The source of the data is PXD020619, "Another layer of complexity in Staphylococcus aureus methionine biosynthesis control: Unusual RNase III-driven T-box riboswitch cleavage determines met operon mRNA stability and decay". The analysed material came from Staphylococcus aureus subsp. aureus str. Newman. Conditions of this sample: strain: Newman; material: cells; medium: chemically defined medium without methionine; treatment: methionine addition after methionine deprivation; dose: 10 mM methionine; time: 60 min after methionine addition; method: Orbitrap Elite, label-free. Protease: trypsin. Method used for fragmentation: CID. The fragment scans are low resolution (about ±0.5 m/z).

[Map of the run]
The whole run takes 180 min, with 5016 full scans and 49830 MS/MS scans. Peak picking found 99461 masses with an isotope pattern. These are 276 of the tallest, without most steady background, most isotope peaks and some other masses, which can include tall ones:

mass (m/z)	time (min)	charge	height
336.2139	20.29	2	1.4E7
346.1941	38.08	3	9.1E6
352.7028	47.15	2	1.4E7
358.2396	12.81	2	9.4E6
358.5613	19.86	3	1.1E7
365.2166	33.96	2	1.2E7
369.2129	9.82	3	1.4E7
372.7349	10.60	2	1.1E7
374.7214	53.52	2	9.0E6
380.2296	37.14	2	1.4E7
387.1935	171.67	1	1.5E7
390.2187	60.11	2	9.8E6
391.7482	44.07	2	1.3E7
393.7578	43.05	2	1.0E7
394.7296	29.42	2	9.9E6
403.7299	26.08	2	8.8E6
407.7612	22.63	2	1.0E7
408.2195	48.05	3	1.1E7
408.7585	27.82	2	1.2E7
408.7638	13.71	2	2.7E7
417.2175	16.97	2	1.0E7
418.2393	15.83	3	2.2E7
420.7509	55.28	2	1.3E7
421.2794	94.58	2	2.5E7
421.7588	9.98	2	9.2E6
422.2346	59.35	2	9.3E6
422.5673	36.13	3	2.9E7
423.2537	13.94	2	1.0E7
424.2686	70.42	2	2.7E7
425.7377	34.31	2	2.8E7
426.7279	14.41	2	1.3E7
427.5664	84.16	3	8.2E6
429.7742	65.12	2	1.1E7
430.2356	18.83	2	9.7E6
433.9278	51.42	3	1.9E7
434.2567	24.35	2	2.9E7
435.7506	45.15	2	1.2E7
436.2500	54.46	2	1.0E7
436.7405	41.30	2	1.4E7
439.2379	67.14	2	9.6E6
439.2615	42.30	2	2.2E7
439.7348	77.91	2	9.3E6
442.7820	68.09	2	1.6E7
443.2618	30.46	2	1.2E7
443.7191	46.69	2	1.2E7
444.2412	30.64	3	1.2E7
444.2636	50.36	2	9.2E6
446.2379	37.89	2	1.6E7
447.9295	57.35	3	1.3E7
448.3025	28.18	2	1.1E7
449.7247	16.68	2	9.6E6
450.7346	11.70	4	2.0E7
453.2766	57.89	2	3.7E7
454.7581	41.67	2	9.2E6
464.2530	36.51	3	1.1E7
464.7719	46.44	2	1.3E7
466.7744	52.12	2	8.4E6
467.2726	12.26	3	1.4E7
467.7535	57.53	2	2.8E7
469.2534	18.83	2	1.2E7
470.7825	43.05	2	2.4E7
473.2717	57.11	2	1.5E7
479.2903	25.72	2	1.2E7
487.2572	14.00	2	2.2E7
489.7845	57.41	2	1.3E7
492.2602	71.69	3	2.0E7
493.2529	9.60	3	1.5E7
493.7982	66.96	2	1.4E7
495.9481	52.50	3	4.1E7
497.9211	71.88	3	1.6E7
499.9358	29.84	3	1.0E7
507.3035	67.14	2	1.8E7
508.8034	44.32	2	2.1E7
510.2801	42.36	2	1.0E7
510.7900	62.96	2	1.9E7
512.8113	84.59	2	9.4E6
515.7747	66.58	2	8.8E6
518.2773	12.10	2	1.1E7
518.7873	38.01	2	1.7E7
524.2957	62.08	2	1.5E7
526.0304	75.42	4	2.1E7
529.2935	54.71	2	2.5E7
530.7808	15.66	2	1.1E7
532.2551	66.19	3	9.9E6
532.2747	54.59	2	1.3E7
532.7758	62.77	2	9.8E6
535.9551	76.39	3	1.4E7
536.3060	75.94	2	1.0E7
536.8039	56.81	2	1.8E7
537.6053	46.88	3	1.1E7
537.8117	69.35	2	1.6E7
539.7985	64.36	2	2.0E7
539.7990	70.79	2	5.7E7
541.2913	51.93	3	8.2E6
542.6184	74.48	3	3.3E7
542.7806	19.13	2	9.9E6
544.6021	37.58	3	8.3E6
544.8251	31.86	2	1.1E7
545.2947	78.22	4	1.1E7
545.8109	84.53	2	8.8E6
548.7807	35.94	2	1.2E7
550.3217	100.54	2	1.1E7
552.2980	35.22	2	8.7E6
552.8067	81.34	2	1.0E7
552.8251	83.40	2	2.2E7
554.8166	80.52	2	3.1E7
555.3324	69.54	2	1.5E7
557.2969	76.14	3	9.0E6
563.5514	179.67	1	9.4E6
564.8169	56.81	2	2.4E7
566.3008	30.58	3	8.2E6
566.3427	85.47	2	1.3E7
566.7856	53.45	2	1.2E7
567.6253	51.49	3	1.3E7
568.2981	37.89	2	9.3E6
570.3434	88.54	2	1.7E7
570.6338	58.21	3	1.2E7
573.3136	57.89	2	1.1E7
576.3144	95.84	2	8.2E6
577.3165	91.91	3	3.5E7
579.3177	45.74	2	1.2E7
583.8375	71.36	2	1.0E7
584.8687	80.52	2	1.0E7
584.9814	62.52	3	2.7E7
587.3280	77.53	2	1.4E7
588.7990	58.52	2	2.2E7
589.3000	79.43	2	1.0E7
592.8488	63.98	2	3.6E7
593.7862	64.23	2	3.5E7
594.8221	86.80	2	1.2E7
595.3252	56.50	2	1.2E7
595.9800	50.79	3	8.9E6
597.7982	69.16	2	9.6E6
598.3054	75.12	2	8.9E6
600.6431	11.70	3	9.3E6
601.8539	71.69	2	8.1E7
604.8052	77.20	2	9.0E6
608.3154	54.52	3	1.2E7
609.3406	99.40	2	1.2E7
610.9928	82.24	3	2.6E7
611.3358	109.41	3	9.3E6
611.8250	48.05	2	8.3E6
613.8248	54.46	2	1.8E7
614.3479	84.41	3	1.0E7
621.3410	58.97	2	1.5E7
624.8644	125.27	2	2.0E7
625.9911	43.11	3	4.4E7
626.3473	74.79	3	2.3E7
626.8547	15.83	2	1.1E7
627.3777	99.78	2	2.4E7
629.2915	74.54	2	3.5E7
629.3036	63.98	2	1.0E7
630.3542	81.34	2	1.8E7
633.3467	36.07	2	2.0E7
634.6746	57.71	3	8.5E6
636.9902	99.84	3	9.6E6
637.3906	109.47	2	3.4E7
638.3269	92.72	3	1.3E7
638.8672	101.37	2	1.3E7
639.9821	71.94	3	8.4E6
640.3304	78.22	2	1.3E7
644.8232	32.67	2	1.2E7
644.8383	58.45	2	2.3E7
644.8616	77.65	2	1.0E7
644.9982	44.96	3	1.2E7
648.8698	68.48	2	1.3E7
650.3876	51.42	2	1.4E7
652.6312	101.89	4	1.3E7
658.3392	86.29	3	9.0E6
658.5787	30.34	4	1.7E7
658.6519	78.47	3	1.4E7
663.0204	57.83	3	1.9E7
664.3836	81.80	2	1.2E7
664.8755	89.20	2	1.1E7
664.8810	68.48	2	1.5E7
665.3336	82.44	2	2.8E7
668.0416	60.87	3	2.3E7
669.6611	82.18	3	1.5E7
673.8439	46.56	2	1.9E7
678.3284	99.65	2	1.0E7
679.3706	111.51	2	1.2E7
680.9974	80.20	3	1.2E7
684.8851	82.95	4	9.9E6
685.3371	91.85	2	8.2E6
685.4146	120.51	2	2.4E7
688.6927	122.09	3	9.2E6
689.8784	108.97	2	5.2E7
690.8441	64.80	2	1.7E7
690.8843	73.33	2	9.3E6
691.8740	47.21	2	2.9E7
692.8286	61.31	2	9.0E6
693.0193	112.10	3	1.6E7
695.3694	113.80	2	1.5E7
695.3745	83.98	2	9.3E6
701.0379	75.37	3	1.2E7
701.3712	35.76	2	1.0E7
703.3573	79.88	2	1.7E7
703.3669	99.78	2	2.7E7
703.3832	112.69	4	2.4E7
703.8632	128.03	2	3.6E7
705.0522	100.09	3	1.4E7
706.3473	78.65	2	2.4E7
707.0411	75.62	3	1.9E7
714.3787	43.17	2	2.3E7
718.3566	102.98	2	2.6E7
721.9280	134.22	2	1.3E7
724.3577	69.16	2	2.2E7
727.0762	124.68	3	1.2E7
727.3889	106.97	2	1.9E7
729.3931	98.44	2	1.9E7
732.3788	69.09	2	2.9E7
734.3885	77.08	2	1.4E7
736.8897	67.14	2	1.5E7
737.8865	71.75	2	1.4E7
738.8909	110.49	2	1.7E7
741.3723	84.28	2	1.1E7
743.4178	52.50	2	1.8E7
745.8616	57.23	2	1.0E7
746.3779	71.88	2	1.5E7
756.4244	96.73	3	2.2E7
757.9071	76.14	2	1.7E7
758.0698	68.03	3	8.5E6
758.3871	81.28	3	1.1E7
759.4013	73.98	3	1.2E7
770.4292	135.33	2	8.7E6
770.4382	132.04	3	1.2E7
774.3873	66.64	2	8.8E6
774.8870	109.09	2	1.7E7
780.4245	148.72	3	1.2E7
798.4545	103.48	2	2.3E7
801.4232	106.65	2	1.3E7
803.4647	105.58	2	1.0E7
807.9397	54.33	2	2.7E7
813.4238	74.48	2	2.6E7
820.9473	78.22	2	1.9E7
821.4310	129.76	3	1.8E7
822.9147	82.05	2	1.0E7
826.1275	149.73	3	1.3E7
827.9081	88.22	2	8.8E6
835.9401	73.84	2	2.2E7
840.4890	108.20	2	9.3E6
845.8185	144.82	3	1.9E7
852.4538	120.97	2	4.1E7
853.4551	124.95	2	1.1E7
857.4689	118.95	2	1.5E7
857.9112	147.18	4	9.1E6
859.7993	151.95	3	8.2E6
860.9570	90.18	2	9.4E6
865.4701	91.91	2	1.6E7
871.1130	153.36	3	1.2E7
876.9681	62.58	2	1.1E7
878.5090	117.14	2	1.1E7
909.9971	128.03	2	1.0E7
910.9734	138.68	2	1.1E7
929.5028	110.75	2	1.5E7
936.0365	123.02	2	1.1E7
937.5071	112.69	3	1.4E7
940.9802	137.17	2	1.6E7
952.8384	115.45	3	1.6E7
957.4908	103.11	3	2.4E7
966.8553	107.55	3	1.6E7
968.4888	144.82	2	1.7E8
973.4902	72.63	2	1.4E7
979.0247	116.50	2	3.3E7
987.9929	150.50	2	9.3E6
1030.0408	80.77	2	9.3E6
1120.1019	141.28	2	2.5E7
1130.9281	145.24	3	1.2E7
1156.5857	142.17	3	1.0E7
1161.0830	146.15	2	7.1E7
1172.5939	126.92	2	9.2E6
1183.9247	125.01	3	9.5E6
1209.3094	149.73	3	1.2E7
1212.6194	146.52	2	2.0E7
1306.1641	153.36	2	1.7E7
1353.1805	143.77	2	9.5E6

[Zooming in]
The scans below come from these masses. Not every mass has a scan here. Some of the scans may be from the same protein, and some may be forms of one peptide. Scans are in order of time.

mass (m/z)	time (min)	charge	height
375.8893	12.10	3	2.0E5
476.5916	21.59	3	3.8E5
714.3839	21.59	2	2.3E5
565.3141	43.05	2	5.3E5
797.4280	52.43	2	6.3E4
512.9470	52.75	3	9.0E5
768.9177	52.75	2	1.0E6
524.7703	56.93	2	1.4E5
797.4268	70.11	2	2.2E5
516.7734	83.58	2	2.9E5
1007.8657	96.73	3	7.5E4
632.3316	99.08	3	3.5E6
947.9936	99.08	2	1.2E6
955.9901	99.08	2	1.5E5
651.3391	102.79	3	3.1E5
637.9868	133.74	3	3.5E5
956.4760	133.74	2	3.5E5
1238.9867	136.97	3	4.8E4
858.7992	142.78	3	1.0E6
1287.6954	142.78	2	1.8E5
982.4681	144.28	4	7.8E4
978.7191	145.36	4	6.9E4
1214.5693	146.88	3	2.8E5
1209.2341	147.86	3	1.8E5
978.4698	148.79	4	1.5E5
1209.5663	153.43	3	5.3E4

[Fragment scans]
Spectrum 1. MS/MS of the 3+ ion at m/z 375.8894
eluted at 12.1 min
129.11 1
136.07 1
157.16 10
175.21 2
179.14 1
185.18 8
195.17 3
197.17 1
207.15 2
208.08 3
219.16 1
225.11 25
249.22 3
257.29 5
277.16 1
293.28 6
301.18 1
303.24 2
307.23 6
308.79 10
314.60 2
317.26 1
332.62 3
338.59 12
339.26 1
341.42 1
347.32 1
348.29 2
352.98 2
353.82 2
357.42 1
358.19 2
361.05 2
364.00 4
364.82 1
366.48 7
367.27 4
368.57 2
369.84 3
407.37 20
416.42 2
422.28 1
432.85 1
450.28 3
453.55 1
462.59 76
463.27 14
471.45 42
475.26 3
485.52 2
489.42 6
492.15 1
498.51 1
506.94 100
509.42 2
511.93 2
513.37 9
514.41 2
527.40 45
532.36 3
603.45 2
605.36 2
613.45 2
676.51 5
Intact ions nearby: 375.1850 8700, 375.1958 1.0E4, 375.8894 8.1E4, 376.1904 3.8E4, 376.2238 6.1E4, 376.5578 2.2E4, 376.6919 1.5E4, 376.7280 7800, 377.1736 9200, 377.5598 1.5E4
Fragment annotation: 175.21 y1 +R, 416.42 y3 +LK, 513.37 y4 +P, 257.29 y4++, 676.51 y5 +Y, 407.37 y6++ +H, 471.45 y7++ +Q, 506.94 y8++ +A, 185.18 b2 +LA, 450.28 b4 +QH, 613.45 b5 +Y, 307.23 b5++, 157.16 a2 or y1-H2O, 338.59 y8+++ or y5++, 514.41 y4 isotope
Peptide call: LAQHYPLKR
Estimated confidence: 0.99
Alternative assignments: none

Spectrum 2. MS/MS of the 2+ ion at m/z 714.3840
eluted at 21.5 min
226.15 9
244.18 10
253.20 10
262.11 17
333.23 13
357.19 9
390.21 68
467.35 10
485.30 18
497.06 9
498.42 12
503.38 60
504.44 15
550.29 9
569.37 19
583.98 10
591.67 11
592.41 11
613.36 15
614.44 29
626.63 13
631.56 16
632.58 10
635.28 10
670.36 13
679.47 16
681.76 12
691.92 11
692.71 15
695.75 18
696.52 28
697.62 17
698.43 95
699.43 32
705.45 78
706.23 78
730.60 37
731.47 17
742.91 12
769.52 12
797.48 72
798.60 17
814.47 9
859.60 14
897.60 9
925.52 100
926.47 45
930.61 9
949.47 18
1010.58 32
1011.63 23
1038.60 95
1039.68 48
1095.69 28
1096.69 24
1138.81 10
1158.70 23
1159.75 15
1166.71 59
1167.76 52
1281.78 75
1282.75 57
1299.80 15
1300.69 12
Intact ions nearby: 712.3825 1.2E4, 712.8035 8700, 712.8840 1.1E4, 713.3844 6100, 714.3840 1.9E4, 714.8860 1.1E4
Fragment annotation: 262.11 y2 +DK, 333.23 y3 +A, 390.21 y4 +G, 503.38 y5 +L, 631.56 y6 +Q, 730.60 y7 +V, 859.60 y8 +E, 930.61 y9 +A, 1158.70 y11 +NN, 498.42 b4, 569.37 b5 +A, 698.43 b6 +E, 797.48 b7 +V, 925.52 b8 +Q, 1038.60 b9 +L, 1095.69 b10 +G, 1166.71 b11 +A, 1281.78 b12 +D, 244.18 y2-H2O, 485.30 y5-H2O, 613.36 y6-H2O, 253.20 b2-NH3, 769.52 a7, 897.60 a8, 705.45 prec-H2O++, 504.44 y5 isotope, 699.43 b6 isotope, 731.47 y7 isotope, 798.60 b7 isotope, 926.47 b8 isotope, 1039.68 b9 isotope, 1096.69 b10 isotope, 1159.75 y11 isotope, 1167.76 b11 isotope, 1282.75 b12 isotope
Peptide call: IRNNAEVQLGADK
Estimated confidence: 0.99
Alternative assignments: none

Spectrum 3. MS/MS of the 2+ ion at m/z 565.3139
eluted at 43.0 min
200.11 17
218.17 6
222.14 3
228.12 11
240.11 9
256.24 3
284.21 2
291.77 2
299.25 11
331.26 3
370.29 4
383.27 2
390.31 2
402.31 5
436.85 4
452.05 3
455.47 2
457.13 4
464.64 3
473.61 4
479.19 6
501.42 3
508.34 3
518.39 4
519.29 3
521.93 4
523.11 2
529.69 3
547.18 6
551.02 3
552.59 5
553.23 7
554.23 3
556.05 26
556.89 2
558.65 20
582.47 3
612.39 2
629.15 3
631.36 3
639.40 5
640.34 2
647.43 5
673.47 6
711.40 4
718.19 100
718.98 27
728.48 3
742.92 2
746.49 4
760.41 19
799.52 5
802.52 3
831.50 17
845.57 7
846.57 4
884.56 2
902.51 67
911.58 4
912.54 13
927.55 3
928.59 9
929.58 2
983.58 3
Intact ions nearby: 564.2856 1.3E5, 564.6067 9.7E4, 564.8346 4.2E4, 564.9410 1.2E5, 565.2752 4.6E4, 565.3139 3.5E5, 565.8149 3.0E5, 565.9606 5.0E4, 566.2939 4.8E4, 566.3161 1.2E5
Fragment annotation: 218.17 y2 +AK, 331.26 y3 +I, 402.31 y4 +A, 501.42 y5 +V, 673.47 y7 +DG, 760.41 y8 +S, 831.50 y9 +A, 902.51 y10 +A, 508.34 y11++ +I, 228.12 b2 +(+57.02)-GI, 299.25 b3 +A, 370.29 b4 +A, 728.48 b8, 799.52 b9 +A, 912.54 b10 +I, 983.58 b11 +A, 200.11 a2 or y2-H2O, 556.05 prec-H2O++
Peptide call: (+57.02)-GIAASDGVAIAK
Estimated confidence: 0.80
Alternative assignments: something else 0.20

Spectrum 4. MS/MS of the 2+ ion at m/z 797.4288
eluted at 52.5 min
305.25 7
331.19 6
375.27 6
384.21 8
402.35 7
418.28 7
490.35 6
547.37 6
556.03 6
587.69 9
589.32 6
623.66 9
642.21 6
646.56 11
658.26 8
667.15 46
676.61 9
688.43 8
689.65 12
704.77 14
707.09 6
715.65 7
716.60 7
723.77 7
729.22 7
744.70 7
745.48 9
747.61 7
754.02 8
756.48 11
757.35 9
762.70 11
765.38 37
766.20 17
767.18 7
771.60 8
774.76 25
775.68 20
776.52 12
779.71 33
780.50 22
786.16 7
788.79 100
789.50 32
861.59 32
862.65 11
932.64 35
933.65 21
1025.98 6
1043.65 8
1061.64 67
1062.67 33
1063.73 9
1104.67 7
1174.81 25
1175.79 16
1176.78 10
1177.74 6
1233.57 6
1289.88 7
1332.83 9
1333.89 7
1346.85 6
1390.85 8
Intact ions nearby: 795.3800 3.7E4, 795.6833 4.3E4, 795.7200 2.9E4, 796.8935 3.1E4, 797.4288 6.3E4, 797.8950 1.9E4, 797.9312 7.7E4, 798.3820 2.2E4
Fragment annotation: no assignments
Peptide call: no reliable match

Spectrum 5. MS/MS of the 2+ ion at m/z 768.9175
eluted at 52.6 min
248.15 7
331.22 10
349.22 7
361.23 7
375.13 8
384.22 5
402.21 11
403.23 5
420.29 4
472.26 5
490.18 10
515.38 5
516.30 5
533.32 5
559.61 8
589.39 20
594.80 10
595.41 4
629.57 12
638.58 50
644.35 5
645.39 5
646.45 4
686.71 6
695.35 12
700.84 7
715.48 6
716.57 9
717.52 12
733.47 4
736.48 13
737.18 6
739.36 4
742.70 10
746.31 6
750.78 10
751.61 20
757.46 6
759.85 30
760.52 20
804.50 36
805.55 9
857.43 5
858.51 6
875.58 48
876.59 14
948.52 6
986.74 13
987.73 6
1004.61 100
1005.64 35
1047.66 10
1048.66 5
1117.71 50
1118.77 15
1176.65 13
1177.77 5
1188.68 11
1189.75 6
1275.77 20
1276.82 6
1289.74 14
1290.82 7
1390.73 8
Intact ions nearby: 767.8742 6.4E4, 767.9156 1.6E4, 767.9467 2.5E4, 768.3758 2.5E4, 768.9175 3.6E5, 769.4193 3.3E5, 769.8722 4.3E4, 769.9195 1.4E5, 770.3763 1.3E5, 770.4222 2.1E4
Fragment annotation: 248.15 y2 +TK, 361.23 y3 +L, 589.39 y5 +VE, 717.52 y6 +K, 804.50 y7 +S, 875.58 y8 +A, 1004.61 y9 +E, 1117.71 y10 +I, 559.61 y10++, 1188.68 y11 +A, 594.80 y11++, 1275.77 y12 +S, 638.58 y12++, 695.35 y13++ +N, 349.22 b3 +FNS, 420.29 b4 +A, 533.32 b5 +I, 733.47 b7 +EA, 948.52 b9 +SK, 1047.66 b10 +V, 1176.65 b11 +E, 1289.74 b12 +L, 1390.73 b13 +T, 472.26 y4-H2O, 858.51 y8-NH3, 629.57 y12-H2O++, 331.22 b3-H2O, 402.21 b4-H2O, 515.38 b5-H2O, 644.35 b6-H2O, 715.48 b7-H2O, 759.85 prec-H2O++, 805.55 y7 isotope, 876.59 y8 isotope, 1005.64 y9 isotope, 1048.66 b10 isotope, 1118.77 y10 isotope, 1177.77 b11 isotope, 1189.75 y11 isotope, 1276.82 y12 isotope, 1290.82 b12 isotope
Peptide call: FNSAIEASKVELTK
Estimated confidence: 0.99
Alternative assignments: none

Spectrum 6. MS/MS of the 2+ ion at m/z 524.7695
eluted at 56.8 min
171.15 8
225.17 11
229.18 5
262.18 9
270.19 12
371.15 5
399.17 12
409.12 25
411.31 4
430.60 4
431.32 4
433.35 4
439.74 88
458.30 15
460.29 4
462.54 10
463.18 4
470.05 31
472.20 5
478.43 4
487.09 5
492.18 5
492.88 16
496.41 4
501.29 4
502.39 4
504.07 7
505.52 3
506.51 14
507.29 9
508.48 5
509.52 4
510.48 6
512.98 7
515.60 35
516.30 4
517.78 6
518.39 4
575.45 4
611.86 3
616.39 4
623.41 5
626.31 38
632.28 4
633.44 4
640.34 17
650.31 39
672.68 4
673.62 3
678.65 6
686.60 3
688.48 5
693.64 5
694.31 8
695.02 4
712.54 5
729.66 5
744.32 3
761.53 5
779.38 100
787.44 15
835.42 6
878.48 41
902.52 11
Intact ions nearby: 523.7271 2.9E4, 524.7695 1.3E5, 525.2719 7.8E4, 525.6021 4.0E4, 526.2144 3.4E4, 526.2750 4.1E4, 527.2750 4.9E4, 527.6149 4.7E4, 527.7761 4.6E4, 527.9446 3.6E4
Fragment annotation: 262.18 y2 +DK, 409.12 y3 +M(+15.99), 650.31 y5 +QL, 779.38 y6 +E, 878.48 y7 +V, 439.74 y7++, 171.15 b2 +GL, 270.19 b3 +V, 399.17 b4 +E, 640.34 b6 +QL, 787.44 b7 +M(+15.99), 902.52 b8 +D, 632.28 y5-H2O, 623.41 b6-NH3, 515.60 prec-H2O++
Peptide call: GLVEQLM(+15.99)DK
Estimated confidence: 0.99
Alternative assignments: none

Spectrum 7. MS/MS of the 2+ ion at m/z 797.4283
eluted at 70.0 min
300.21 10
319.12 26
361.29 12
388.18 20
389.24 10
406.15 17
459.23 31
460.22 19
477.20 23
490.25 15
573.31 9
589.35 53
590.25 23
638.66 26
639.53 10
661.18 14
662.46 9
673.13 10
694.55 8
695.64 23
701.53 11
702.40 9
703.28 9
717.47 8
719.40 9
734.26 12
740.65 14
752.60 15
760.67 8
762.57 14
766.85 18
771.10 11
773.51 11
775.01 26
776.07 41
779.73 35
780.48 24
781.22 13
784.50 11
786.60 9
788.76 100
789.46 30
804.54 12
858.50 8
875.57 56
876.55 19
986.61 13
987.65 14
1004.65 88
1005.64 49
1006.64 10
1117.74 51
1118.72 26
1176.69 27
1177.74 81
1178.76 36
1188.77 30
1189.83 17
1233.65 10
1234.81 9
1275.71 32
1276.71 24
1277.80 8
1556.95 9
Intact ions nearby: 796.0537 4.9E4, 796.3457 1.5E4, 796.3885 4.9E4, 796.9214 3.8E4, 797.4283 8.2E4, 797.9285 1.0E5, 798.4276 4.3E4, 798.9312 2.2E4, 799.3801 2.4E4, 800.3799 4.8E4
Relative to scan 5, the neutral mass is about 57.02 Da heavier. Shared peaks include that scan's y7, y8, y9, y10, y11, y12, y12++ and y13++. Moved by the same mass: scan 5's b3 to 406.15, b4 to 477.20, b11 to 1233.65.
Fragment annotation: 361.29 y3 +LTK, 490.25 y4 +E, 589.35 y5 +V, 717.47 y6 +K, 804.54 y7 +S, 875.57 y8 +A, 1004.65 y9 +E, 1117.74 y10 +I, 1188.77 y11 +A, 1275.71 y12 +S, 638.66 y12++, 695.64 y13++ +N, 319.12 b2 +(+57.02)-FN, 406.15 b3 +S, 477.20 b4 +A, 719.40 b6 +IE, 1233.65 b11, 858.50 y8-NH3, 986.61 y9-H2O, 388.18 b3-H2O, 459.23 b4-H2O, 573.31 b5-NH3, 701.53 b6-H2O, 773.51 b7-NH3, 987.65 b9-H2O or y9-NH3, 788.76 prec-H2O++, 876.55 y8 isotope, 1005.64 y9 isotope, 1118.72 y10 isotope, 1189.83 y11 isotope, 1234.81 b11 isotope, 1276.71 y12 isotope
Peptide call: (+57.02)-FNSAIEASKVELTK
Estimated confidence: 0.70
Alternative assignments: something else 0.30

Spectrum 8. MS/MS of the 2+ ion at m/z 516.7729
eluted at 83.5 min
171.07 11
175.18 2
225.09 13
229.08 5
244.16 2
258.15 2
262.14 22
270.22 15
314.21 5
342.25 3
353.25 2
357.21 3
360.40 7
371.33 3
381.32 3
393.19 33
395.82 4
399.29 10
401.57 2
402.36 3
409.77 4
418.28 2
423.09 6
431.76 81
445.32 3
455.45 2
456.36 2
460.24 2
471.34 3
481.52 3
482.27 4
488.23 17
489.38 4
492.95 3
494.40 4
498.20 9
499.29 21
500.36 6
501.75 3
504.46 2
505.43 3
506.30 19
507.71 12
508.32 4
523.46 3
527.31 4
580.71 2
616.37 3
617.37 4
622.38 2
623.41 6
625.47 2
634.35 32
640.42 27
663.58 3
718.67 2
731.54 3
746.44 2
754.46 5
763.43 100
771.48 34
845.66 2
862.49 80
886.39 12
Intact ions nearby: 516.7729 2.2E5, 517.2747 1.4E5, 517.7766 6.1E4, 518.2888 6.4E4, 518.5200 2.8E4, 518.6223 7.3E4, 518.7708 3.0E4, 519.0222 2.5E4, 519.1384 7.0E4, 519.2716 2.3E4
Against scan 6, this peptide measures about 15.99 Da lighter. Recurring here: that scan's b2, b3, b4, b6 and y2. Shifted by that mass: scan 6's b7 to 771.48, b8 to 886.39, y3 to 393.19, y5 to 634.35, y6 to 763.43.
Fragment annotation: 262.14 y2 +DK, 393.19 y3 +M, 506.30 y4 +L, 634.35 y5 +Q, 763.43 y6 +E, 862.49 y7 +V, 431.76 y7++, 171.07 b2 +GL, 270.22 b3 +V, 399.29 b4 +E, 527.31 b5 +Q, 640.42 b6 +L, 771.48 b7 +M, 886.39 b8 +D, 244.16 y2-H2O, 616.37 y5-H2O, 617.37 y5-NH3, 746.44 y6-NH3, 381.32 b4-H2O, 622.38 b6-H2O, 623.41 b6-NH3, 754.46 b7-NH3, 499.29 a5, 488.23 y8++ or y4-H2O, 507.71 prec-H2O++
Peptide call: GLVEQLMDK
Estimated confidence: 0.99
Alternative assignments: none

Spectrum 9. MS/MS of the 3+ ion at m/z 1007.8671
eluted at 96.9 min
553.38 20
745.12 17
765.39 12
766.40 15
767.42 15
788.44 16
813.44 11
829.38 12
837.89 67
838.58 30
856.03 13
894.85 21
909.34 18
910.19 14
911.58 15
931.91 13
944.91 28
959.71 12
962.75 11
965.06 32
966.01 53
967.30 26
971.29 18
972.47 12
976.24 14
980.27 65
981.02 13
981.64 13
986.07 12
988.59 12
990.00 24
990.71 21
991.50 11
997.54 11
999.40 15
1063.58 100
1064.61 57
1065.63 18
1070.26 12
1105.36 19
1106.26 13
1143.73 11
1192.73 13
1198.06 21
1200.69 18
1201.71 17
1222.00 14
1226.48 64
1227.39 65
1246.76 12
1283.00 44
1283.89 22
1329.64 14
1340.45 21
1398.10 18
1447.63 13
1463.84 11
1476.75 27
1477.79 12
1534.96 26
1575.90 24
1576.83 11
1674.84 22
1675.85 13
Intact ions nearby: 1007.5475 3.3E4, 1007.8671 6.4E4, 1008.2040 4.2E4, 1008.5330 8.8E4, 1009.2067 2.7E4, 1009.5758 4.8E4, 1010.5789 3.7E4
Fragment annotation: 766.40 y6, 1063.58 y9 +PVT, 1200.69 y10 +H, 1329.64 y11 +E, 1476.75 y12 +F, 767.42 y13++ +G, 909.34 y16++ +GLI, 944.91 y17++ +A, 1105.36 y20++ +ALH, 1198.06 y22++ +GQ, 1226.48 y23++ +G, 1283.00 y24++ +I, 1340.45 y25++ +D, 1447.63 y27++ +TL, 813.44 b8, 997.54 b10 +AL, 745.12 b15++, 911.58 b18++ +GFE, 980.27 b19++ +H, 1222.00 b24++, 553.38 b5-H2O, 837.89 b17-H2O++, 971.29 b19-H2O++, 1064.61 y9 isotope, 1201.71 y10 isotope, 1477.79 y12 isotope
Peptide call: KTLDIGGQALHAGLIGFEHPVTGEYIER
Estimated confidence: 0.99
Alternative assignments: none

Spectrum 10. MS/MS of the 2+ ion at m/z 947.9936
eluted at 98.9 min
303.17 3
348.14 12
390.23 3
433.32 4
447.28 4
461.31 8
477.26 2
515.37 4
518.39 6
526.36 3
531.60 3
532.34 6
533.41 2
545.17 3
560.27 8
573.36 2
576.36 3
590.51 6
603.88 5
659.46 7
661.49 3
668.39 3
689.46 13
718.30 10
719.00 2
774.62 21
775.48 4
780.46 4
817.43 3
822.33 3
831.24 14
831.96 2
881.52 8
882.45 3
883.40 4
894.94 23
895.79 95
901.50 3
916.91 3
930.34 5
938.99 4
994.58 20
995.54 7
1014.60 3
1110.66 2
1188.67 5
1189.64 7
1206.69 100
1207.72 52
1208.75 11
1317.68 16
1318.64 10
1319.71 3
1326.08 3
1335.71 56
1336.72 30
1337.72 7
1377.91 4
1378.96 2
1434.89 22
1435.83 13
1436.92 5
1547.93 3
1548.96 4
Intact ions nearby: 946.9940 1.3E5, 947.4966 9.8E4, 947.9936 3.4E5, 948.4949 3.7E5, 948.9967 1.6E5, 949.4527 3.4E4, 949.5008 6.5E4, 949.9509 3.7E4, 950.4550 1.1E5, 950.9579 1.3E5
Fragment annotation: 390.23 y3 +NEK, 518.39 y4 +K, 780.46 y6 +FD, 881.52 y7 +T, 994.58 y8 +L, 1206.69 y10 +PD, 603.88 y10++, 1335.71 y11 +E, 668.39 y11++, 1434.89 y12 +V, 718.30 y12++, 1547.93 y13 +L, 774.62 y13++, 831.24 y14++ +L, 348.14 b3 +AYL, 461.31 b4 +L, 560.27 b5 +V, 689.46 b6 +E, 901.50 b8 +PD, 1014.60 b9 +L, 1188.67 y10-H2O, 1189.64 y10-NH3, 1317.68 y11-H2O, 433.32 a4, 532.34 a5, 661.49 a6, 882.45 y7 isotope, 995.54 y8 isotope, 1207.72 y10 isotope, 1336.72 y11 isotope, 1435.83 y12 isotope
Peptide call: AYLLVEPDLTFDKNEK
Estimated confidence: 0.99
Alternative assignments: none

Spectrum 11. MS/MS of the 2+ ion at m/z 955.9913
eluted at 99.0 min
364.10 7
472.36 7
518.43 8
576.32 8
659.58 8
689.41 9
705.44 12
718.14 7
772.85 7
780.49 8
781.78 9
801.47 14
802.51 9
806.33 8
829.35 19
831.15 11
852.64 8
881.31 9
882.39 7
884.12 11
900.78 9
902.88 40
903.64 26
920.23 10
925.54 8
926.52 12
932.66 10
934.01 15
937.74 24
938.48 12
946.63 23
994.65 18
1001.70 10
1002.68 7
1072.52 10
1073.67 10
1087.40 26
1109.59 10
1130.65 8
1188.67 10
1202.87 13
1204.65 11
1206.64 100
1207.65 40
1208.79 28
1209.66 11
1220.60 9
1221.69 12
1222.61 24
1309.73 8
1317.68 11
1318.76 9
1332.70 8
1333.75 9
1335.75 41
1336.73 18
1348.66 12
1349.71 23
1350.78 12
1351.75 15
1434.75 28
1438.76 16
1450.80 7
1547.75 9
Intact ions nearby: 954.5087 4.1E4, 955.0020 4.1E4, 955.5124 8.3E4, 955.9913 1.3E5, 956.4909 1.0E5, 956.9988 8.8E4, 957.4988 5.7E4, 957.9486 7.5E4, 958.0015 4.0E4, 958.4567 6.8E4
Fragment annotation: no assignments
Peptide call: no confident match

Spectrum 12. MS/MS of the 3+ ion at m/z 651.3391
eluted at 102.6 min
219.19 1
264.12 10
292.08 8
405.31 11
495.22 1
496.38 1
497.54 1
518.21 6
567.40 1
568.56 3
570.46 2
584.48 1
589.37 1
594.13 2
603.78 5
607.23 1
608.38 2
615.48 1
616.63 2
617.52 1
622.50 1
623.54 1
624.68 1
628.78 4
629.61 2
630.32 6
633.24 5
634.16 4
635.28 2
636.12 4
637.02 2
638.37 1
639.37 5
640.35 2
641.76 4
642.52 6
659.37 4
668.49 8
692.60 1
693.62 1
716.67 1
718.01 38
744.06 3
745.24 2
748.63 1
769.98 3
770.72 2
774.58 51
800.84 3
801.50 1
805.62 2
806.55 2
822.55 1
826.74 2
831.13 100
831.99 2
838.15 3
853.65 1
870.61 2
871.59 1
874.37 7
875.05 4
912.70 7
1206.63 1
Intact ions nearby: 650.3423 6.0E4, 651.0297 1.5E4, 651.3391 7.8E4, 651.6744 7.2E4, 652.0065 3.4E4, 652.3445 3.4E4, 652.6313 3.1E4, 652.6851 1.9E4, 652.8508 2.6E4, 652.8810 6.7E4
Compared with scan 10, the neutral mass is about 57.02 Da heavier. Shared peaks include that scan's y10++, y11++, y13++ and y14++. Shifted by that mass: that scan's b3 to 405.31.
Fragment annotation: 633.24 y5, 603.78 y10++, 668.49 y11++ +E, 774.58 y13++ +LV, 831.13 y14++ +L, 912.70 y15++ +Y, 292.08 b2 +(+57.02)-AY, 405.31 b3 +L, 659.37 y11-H2O++, 264.12 a2, 718.01 y12++ or b12++
Peptide call: (+57.02)-AYLLVEPDLTFDKNEK
Estimated confidence: 0.80
Alternative assignments: something else 0.20

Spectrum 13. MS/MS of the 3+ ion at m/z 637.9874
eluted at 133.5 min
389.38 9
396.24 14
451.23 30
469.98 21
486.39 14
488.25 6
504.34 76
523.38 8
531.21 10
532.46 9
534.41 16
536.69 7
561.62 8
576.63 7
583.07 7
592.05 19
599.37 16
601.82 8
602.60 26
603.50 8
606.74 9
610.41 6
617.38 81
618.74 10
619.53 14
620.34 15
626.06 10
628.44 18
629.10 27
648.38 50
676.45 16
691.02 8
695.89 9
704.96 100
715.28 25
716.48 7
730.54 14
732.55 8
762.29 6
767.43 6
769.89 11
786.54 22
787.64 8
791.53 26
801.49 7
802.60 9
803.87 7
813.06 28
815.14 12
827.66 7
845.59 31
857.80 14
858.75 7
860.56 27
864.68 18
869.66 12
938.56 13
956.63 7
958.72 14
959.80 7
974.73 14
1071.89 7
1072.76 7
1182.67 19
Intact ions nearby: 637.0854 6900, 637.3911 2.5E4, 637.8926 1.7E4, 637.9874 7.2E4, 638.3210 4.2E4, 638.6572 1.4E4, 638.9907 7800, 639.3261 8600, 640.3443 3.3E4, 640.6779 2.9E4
Fragment annotation: 389.38 y3 +TIR, 504.34 y4 +D, 617.38 y5 +L, 730.54 y6 +L, 845.59 y7 +D, 974.73 y8 +E, 488.25 y8++, 561.62 y9++ +F, 451.23 b4, 676.45 b6 +PQ, 791.53 b7 +D, 396.24 b7++, 938.56 b8 +F, 469.98 b8++, 534.41 b9++ +E, 1182.67 b10 +D, 592.05 b10++, 648.38 b11++ +L, 704.96 b12++ +L, 813.06 b14++ +DT, 869.66 b15++ +I, 486.39 y4-H2O, 599.37 y5-H2O, 827.66 y7-H2O, 956.63 y8-H2O, 583.07 b10-H2O++, 860.56 b15-H2O++
Peptide call: HAELPQDFEDLLDTIR
Estimated confidence: 0.99
Alternative assignments: none

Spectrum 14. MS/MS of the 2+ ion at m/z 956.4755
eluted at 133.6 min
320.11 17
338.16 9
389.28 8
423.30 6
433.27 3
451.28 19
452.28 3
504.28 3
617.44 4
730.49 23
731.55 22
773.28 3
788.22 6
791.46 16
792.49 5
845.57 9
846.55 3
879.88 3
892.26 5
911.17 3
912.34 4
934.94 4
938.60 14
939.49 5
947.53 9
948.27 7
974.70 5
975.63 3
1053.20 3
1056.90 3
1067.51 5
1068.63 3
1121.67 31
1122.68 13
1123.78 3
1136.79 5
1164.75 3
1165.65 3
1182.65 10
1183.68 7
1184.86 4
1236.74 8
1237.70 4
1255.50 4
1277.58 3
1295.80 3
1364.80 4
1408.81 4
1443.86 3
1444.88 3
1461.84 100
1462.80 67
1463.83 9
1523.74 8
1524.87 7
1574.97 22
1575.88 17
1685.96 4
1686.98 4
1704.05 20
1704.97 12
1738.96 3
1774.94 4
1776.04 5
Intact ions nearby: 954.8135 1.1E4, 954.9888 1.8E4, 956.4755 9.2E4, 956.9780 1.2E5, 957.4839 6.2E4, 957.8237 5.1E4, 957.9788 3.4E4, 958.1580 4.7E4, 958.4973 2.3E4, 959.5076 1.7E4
Same neutral mass as scan 13, at another charge and at about the same time. Recurring here: scan 13's b8, b10, y3, y4, y5, y6, y7 and y8.
Fragment annotation: 389.28 y3 +TIR, 504.28 y4 +D, 617.44 y5 +L, 730.49 y6 +L, 845.57 y7 +D, 974.70 y8 +E, 1121.67 y9 +F, 1236.74 y10 +D, 1364.80 y11 +Q, 1461.84 y12 +P, 1574.97 y13 +L, 788.22 y13++, 1704.05 y14 +E, 1774.94 y15 +A, 338.16 b3 +HAE, 451.28 b4 +L, 791.46 b7 +PQD, 938.60 b8 +F, 1067.51 b9 +E, 1182.65 b10 +D, 1295.80 b11 +L, 1408.81 b12 +L, 1523.74 b13 +D, 1443.86 y12-H2O, 1685.96 y14-H2O, 320.11 b3-H2O, 433.27 b4-H2O, 773.28 b7-H2O, 1164.75 b10-H2O, 1277.58 b11-H2O, 423.30 a4, 947.53 prec-H2O++, 452.28 b4 isotope, 792.49 b7 isotope, 846.55 y7 isotope, 939.49 b8 isotope, 975.63 y8 isotope, 1068.63 b9 isotope, 1122.68 y9 isotope, 1183.68 b10 isotope, 1237.70 y10 isotope, 1462.80 y12 isotope, 1524.87 b13 isotope, 1575.88 y13 isotope, 1704.97 y14 isotope
Peptide call: HAELPQDFEDLLDTIR
Estimated confidence: 0.99
Alternative assignments: none

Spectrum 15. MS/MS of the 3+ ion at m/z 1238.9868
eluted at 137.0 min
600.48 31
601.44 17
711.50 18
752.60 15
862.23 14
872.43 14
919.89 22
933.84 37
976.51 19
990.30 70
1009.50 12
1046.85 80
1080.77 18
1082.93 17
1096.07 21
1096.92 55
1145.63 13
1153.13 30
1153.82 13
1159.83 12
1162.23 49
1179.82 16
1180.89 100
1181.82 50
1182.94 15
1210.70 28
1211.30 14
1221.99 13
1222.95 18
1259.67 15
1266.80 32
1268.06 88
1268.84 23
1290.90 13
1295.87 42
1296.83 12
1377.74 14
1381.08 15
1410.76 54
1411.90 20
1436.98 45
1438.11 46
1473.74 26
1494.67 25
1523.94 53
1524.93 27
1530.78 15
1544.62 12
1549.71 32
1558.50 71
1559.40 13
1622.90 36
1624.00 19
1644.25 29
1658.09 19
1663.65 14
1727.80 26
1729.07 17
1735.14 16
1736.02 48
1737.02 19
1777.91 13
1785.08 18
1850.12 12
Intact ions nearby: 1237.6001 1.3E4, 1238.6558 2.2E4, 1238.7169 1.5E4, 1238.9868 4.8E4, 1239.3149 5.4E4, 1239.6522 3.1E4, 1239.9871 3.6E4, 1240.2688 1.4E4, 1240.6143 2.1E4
Fragment annotation: 600.48 y5, 1180.89 y10, 1295.87 y11 +D, 1410.76 y12 +D, 1523.94 y13 +L, 1622.90 y14 +V, 1736.02 y15 +L, 1473.74 y27++, 933.84 b18++, 1096.92 b21++ +LLV, 1153.13 b22++ +L, 1210.70 b23++ +D, 1268.06 b24++ +D, 1438.11 b27++ +PEL, 1494.67 b28++ +I, 1558.50 b29++ +Q, 1663.65 b31++ +PI, 1727.80 b32++ +Q, 1785.08 b33++ +D, 711.50 y6-NH3, 752.60 b7-H2O, 1266.80 b13-NH3, 1549.71 b29-H2O++, 1181.82 y10 isotope, 1296.83 y11 isotope, 1411.90 y12 isotope, 1524.93 y13 isotope, 1624.00 y14 isotope, 1737.02 y15 isotope
Peptide call: NN(+0.98)AEVQLGADKAAIFDAHLLVLDDPELIQPIQDK
Estimated confidence: 0.25
Alternative assignments: NNAEVQ(+0.98)LGADKAAIFDAHLLVLDDPELIQPIQDK 0.25; something else 0.50

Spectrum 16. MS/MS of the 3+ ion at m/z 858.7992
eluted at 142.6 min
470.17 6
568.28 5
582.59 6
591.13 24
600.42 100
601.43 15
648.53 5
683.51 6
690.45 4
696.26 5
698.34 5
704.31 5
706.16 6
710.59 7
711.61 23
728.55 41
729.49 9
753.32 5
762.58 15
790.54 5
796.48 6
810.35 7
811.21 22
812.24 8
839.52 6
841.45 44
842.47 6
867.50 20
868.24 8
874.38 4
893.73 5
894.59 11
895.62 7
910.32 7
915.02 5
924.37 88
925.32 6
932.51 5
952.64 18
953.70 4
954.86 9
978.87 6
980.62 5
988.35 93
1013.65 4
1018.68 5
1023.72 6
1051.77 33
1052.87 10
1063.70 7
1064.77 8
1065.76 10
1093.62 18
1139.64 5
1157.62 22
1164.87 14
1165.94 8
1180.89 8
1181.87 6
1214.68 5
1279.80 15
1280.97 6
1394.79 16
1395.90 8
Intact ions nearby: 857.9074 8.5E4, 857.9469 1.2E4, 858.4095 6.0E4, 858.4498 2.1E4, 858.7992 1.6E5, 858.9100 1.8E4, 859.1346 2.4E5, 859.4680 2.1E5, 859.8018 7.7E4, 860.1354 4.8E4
Fragment annotation: 600.42 y5, 728.55 y6 +Q, 841.45 y7 +I, 954.86 y8 +L, 1180.89 y10 +PE, 591.13 y10++, 648.53 y11++ +D, 706.16 y12++ +D, 762.58 y13++ +L, 839.52 b8, 952.64 b9 +L, 1051.77 b10 +V, 1164.87 b11 +L, 1279.80 b12 +D, 1394.79 b13 +D, 811.21 b15++ +PE, 867.50 b16++ +L, 924.37 b17++ +I, 988.35 b18++ +Q, 1157.62 b21++ +PIQ, 1214.68 b22++ +D, 711.61 y6-NH3, 1065.76 y9-H2O, 601.43 y5 isotope, 729.49 y6 isotope, 842.47 y7 isotope, 953.70 b9 isotope, 1052.87 b10 isotope, 1165.94 b11 isotope, 1181.87 y10 isotope, 1280.97 b12 isotope, 1395.90 b13 isotope
Peptide call: AAIFDAHLLVLDDPELIQPIQDK
Estimated confidence: 0.99
Alternative assignments: none

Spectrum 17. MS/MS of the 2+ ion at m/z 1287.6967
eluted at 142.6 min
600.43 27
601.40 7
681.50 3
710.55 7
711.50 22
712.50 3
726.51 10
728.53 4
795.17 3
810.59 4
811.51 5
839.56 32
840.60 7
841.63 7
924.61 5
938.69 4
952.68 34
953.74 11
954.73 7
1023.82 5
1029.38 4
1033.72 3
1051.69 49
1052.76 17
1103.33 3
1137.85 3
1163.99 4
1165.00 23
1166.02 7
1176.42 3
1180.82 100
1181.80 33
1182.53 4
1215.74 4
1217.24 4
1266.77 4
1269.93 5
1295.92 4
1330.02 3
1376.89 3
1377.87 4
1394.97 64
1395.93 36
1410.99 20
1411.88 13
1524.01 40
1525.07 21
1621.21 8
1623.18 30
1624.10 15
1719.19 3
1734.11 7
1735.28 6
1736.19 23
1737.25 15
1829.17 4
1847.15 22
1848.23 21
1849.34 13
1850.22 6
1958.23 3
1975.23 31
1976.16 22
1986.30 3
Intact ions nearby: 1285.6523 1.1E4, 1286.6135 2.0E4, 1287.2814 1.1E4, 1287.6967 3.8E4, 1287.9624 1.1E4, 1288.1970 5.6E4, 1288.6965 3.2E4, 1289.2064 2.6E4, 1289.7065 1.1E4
Same neutral mass as scan 16, at another charge and at about the same time. Recurring here: scan 16's b9, b10, b11, b13, y5, y6, y7 and y10.
Fragment annotation: 600.43 y5, 728.53 y6 +Q, 841.63 y7 +I, 1180.82 y10 +PEL, 1295.92 y11 +D, 1410.99 y12 +D, 1524.01 y13 +L, 1623.18 y14 +V, 1736.19 y15 +L, 1986.30 y17 +HL, 1029.38 y18++ +A, 726.51 b7, 839.56 b8 +L, 952.68 b9 +L, 1051.69 b10 +V, 1165.00 b11 +L, 1394.97 b13 +DD, 1621.21 b15 +PE, 1734.11 b16 +L, 1847.15 b17 +I, 1975.23 b18 +Q, 710.55 y6-H2O, 711.50 y6-NH3, 1719.19 y15-NH3, 1033.72 b10-H2O, 1376.89 b13-H2O, 1829.17 b17-H2O, 1958.23 b18-NH3, 1023.82 a10, 601.40 y5 isotope, 712.50 y6-NH3 isotope, 840.60 b8 isotope, 953.74 b9 isotope, 1052.76 b10 isotope, 1166.02 b11 isotope, 1181.80 y10 isotope, 1395.93 b13 isotope, 1411.88 y12 isotope, 1525.07 y13 isotope, 1624.10 y14 isotope, 1735.28 b16 isotope, 1737.25 y15 isotope, 1848.23 b17 isotope, 1976.16 b18 isotope
Peptide call: AAIFDAHLLVLDDPELIQPIQDK
Estimated confidence: 0.99
Alternative assignments: none

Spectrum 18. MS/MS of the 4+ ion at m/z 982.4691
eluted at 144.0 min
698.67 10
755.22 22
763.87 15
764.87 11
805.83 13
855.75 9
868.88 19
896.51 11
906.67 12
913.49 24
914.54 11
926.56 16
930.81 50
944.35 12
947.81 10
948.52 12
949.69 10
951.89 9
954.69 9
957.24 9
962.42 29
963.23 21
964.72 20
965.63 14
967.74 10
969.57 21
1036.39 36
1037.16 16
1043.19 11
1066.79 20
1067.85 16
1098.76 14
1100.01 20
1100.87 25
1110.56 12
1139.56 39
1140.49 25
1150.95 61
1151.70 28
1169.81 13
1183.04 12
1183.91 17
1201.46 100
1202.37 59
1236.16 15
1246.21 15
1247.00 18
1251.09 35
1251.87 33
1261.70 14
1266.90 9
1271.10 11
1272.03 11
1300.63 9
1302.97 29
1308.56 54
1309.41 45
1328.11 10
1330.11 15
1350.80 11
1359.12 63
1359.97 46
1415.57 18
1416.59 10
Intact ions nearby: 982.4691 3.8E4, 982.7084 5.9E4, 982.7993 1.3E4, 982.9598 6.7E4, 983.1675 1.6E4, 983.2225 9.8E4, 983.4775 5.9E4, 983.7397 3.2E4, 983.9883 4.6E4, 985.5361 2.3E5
Fragment annotation: 1100.01 y17++, 1150.95 y18++ +T, 1201.46 y19++ +T, 1308.56 y21++ +DV, 926.56 b9, 763.87 b15++
Peptide call: IKNENANAATALTDVTTQFVTIFESM(+15.99)DNEYM(+15.99)KER
Estimated confidence: 0.90
Alternative assignments: none

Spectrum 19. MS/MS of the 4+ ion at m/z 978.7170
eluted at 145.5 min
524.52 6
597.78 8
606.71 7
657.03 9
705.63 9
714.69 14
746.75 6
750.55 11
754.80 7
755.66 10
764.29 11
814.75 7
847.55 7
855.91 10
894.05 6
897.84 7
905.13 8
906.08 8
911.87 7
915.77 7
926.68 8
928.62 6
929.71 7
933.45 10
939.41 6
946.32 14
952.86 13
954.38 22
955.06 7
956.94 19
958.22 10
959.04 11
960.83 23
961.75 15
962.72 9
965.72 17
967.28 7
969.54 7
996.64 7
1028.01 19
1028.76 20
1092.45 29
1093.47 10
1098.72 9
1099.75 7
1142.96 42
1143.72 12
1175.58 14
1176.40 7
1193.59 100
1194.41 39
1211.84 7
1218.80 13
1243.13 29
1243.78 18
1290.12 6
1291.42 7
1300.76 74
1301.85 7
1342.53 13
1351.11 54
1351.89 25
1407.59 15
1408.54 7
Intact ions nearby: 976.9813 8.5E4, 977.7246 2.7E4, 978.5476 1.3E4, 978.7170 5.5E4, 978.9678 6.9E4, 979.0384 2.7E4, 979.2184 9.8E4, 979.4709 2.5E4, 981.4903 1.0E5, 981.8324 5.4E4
Fragment annotation: 955.06 y15++, 1028.76 y16++ +F, 1092.45 y17++ +Q, 1142.96 y18++ +T, 1193.59 y19++ +T, 1243.13 y20++ +V, 1300.76 y21++ +D, 1351.11 y22++ +T, 1407.59 y23++ +L, 1098.72 b11, 657.03 b13++ +LT, 714.69 b14++ +D, 764.29 b15++ +V, 855.91 b17-H2O++, 1099.75 b11 isotope
Peptide call: IKNENANAATALTDVTTQFVTIFESMDN(+0.98)EYM(+15.99)KER
Estimated confidence: 0.20
Alternative assignments: IKNENANAATALTDVTTQ(+0.98)FVTIFESMDNEYM(+15.99)KER 0.15; something else 0.65

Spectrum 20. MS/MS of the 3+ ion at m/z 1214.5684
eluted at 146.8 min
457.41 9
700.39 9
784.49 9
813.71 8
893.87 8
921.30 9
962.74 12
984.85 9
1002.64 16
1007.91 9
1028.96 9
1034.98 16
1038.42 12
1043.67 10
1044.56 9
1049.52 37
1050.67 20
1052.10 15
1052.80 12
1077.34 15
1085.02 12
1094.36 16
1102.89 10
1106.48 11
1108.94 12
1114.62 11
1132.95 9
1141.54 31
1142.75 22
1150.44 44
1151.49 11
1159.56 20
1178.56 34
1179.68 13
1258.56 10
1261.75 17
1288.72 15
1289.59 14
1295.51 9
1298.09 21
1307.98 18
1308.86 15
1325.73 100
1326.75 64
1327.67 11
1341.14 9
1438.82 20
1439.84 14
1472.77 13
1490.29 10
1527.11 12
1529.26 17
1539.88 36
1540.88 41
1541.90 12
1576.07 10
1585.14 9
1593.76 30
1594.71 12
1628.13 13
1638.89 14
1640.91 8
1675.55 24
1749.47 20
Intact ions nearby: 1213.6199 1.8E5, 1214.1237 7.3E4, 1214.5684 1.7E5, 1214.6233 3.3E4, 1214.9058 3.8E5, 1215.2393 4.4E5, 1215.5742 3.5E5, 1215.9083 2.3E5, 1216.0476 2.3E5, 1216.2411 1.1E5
Fragment annotation: 457.41 y3 +YM(+15.99)K, 700.39 y5 +NE, 962.74 y7 +M(+15.99)D, 1049.52 y8 +S, 1178.56 y9 +E, 1325.73 y10 +F, 1438.82 y11 +I, 1539.88 y12 +T, 1638.89 y13 +V, 893.87 y14++ +F, 784.49 b7, 1527.11 b15, 1628.13 b16 +T, 1002.64 b19++ +TQF, 1052.10 b20++ +V, 1102.89 b21++ +T, 1159.56 b22++ +I, 1341.14 b25++ +FES, 1150.44 b22-H2O++, 1050.67 y8 isotope, 1179.68 y9 isotope, 1326.75 y10 isotope, 1439.84 y11 isotope, 1540.88 y12 isotope
Peptide call: IKNENANAATALTDVTTQFVTIFESM(+15.99)DNEYM(+15.99)K
Estimated confidence: 0.90
Alternative assignments: none

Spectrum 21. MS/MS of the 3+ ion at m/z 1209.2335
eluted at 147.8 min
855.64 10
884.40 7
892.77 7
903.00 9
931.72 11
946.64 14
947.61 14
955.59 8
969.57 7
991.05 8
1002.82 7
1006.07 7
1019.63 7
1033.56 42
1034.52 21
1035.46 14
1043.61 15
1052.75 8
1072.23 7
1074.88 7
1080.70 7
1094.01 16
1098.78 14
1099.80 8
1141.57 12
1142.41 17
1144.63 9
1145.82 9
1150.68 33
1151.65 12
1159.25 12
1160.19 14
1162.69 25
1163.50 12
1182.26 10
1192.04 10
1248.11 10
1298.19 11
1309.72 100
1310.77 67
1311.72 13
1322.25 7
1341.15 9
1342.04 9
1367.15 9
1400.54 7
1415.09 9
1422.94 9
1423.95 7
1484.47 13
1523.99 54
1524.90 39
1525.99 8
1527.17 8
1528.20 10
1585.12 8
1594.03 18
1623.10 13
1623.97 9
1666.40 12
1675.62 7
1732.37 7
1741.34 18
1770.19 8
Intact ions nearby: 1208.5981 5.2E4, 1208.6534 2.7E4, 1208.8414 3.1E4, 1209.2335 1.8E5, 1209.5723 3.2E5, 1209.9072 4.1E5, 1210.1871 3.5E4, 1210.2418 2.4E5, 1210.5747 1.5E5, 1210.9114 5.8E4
Against scan 20, this peptide measures about 16.00 Da lighter. The peaks in common include that scan's b15, b19++, b22++ and b25++. Shifted by that mass: scan 20's y7 to 946.64, y8 to 1033.56, y9 to 1162.69, y10 to 1309.72, y11 to 1422.94.
Fragment annotation: 946.64 y7, 1033.56 y8 +S, 1162.69 y9 +E, 1309.72 y10 +F, 1422.94 y11 +I, 1523.99 y12 +T, 1623.10 y13 +V, 1770.19 y14 +F, 855.64 b8, 1098.78 b11 +ATA, 1527.17 b15, 1002.82 b19++, 1159.25 b22++ +VTI, 1341.15 b25++ +FES, 1144.63 y9-H2O, 1080.70 b11-H2O, 1094.01 b21-H2O++, 1034.52 y8 isotope, 1099.80 b11 isotope, 1163.50 y9 isotope, 1310.77 y10 isotope, 1423.95 y11 isotope, 1524.90 y12 isotope, 1623.97 y13 isotope
Peptide call: IKNENANAATALTDVTTQFVTIFESMDNEYM(+15.99)K
Estimated confidence: 0.65
Alternative assignments: IKNENANAATALTDVTTQFVTIFESM(+15.99)DNEYMK 0.25

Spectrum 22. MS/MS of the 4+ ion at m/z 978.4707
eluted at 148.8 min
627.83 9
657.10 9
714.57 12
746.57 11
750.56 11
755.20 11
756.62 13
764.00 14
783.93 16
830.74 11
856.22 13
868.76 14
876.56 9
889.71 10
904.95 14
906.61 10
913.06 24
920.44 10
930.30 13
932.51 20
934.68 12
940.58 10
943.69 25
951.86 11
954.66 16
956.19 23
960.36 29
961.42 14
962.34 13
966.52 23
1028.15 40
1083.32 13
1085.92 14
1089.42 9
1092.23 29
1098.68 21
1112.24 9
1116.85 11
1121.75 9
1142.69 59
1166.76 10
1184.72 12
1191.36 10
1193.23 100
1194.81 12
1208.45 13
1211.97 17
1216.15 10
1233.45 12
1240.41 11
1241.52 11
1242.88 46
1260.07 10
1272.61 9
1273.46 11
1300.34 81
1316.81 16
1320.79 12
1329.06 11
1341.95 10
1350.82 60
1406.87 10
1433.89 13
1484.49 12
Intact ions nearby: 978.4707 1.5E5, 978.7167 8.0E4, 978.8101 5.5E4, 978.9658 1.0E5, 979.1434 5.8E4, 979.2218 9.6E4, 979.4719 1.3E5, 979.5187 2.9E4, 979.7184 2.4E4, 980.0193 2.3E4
Fragment annotation: 954.66 y15++, 1028.15 y16++ +F, 1092.23 y17++ +Q, 1142.69 y18++ +T, 1193.23 y19++ +T, 1242.88 y20++ +V, 1300.34 y21++ +D, 1350.82 y22++ +T, 1098.68 b11, 657.10 b13++ +LT, 714.57 b14++ +D, 764.00 b15++ +V
Peptide call: IKNENANAATALTDVTTQFVTIFESMDNEYM(+15.99)KER
Estimated confidence: 0.45
Alternative assignments: IKNENANAATALTDVTTQFVTIFESM(+15.99)DNEYMKER 0.45

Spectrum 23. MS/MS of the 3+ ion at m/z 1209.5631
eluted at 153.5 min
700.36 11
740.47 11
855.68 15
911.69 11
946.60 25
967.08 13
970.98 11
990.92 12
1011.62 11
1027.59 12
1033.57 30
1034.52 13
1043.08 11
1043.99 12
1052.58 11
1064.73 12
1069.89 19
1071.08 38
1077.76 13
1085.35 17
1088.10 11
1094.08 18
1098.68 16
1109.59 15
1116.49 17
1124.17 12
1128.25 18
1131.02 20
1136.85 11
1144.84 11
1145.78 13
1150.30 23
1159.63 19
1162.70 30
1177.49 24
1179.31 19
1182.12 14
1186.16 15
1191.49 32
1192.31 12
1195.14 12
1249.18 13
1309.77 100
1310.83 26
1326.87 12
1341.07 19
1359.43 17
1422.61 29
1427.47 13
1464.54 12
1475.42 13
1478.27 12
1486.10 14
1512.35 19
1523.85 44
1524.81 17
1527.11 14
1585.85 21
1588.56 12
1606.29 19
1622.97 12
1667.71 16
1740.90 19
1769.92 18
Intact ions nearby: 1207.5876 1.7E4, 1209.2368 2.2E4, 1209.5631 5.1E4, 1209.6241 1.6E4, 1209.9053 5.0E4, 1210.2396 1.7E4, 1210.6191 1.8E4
Fragment annotation: 700.36 y5, 946.60 y7 +MD, 1033.57 y8 +S, 1162.70 y9 +E, 1309.77 y10 +F, 1523.85 y12 +TI, 1622.97 y13 +V, 1769.92 y14 +F, 855.68 b8, 1098.68 b11 +ATA, 1527.11 b15, 1464.54 b27++, 1585.85 b29++ +NE, 1667.71 b30++ +Y, 1740.90 b31++ +M(+15.99), 1034.52 y8 isotope, 1310.83 y10 isotope, 1524.81 y12 isotope
Peptide call: IKNENANAATALTDVTTQ(+0.98)FVTIFESMDNEYM(+15.99)K
Estimated confidence: 0.75
Alternative assignments: IKN(+0.98)ENANAATALTDVTTQFVTIFESMDNEYM(+15.99)K 0.05; IKNEN(+0.98)ANAATALTDVTTQFVTIFESMDNEYM(+15.99)K 0.05; something else 0.15

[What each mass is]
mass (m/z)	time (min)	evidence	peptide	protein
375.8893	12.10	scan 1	LAQHYPLKR	Serine aminopeptidase S33 domain-containing protein (A0A0H3K6C1)
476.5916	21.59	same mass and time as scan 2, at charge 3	IRNNAEVQLGADK	ptsI
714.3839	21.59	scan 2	IRNNAEVQLGADK	ptsI
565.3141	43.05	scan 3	(+57.02)-GIAASDGVAIAK (uncertain)	ptsI, if the peptide is right
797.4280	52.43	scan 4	not assigned	-
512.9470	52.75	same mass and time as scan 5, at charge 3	FNSAIEASKVELTK	ptsI
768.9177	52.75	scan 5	FNSAIEASKVELTK	ptsI
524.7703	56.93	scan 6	GLVEQLM(+15.99)DK	Pseudouridine synthase (A0A0H3K874)
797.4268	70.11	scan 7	(+57.02)-FNSAIEASKVELTK (uncertain)	ptsI, if the peptide is right
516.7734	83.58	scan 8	GLVEQLMDK	Pseudouridine synthase (A0A0H3K874)
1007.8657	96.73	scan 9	KTLDIGGQALHAGLIGFEHPVTGEYIER	Pseudouridine synthase (A0A0H3K874)
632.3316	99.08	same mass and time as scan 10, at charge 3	AYLLVEPDLTFDKNEK	ptsI
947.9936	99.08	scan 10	AYLLVEPDLTFDKNEK	ptsI
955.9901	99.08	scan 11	not assigned	-
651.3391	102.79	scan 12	(+57.02)-AYLLVEPDLTFDKNEK (uncertain)	ptsI, if the peptide is right
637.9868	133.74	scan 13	HAELPQDFEDLLDTIR	Pseudouridine synthase (A0A0H3K874)
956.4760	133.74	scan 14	HAELPQDFEDLLDTIR	Pseudouridine synthase (A0A0H3K874)
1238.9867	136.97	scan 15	NN(+0.98)AEVQLGADKAAIFDAHLLVLDDPELIQPIQDK (only a guess)	ptsI, if the peptide is right
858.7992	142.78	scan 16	AAIFDAHLLVLDDPELIQPIQDK	ptsI
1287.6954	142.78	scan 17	AAIFDAHLLVLDDPELIQPIQDK	ptsI
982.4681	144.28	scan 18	IKNENANAATALTDVTTQFVTIFESM(+15.99)DNEYM(+15.99)KER	ptsI
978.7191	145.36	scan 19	IKNENANAATALTDVTTQFVTIFESMDN(+0.98)EYM(+15.99)KER (only a guess)	ptsI, if the peptide is right
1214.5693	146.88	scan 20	IKNENANAATALTDVTTQFVTIFESM(+15.99)DNEYM(+15.99)K	ptsI
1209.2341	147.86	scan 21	IKNENANAATALTDVTTQFVTIFESMDNEYM(+15.99)K (site uncertain)	ptsI
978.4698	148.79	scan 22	IKNENANAATALTDVTTQFVTIFESMDNEYM(+15.99)KER (site uncertain)	ptsI
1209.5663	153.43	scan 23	IKNENANAATALTDVTTQ(+0.98)FVTIFESMDNEYM(+15.99)K (site uncertain)	ptsI

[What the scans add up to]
- Scans 2, 5, 10, 16, 17, 18, 20, 21, 22 and 23: 6 peptides of Phosphoenolpyruvate-protein phosphotransferase (ptsI, P51183). These scans cover residues 19-34 and 45-128 of its 572 residues. Scans 3, 7, 12, 15 and 19 may belong here too.
- Scans 6, 8, 9, 13 and 14: 3 peptides of Pseudouridine synthase (NWMN_1108, A0A0H3K874). These scans cover residues 157-165 and 258-301 of its 305 residues.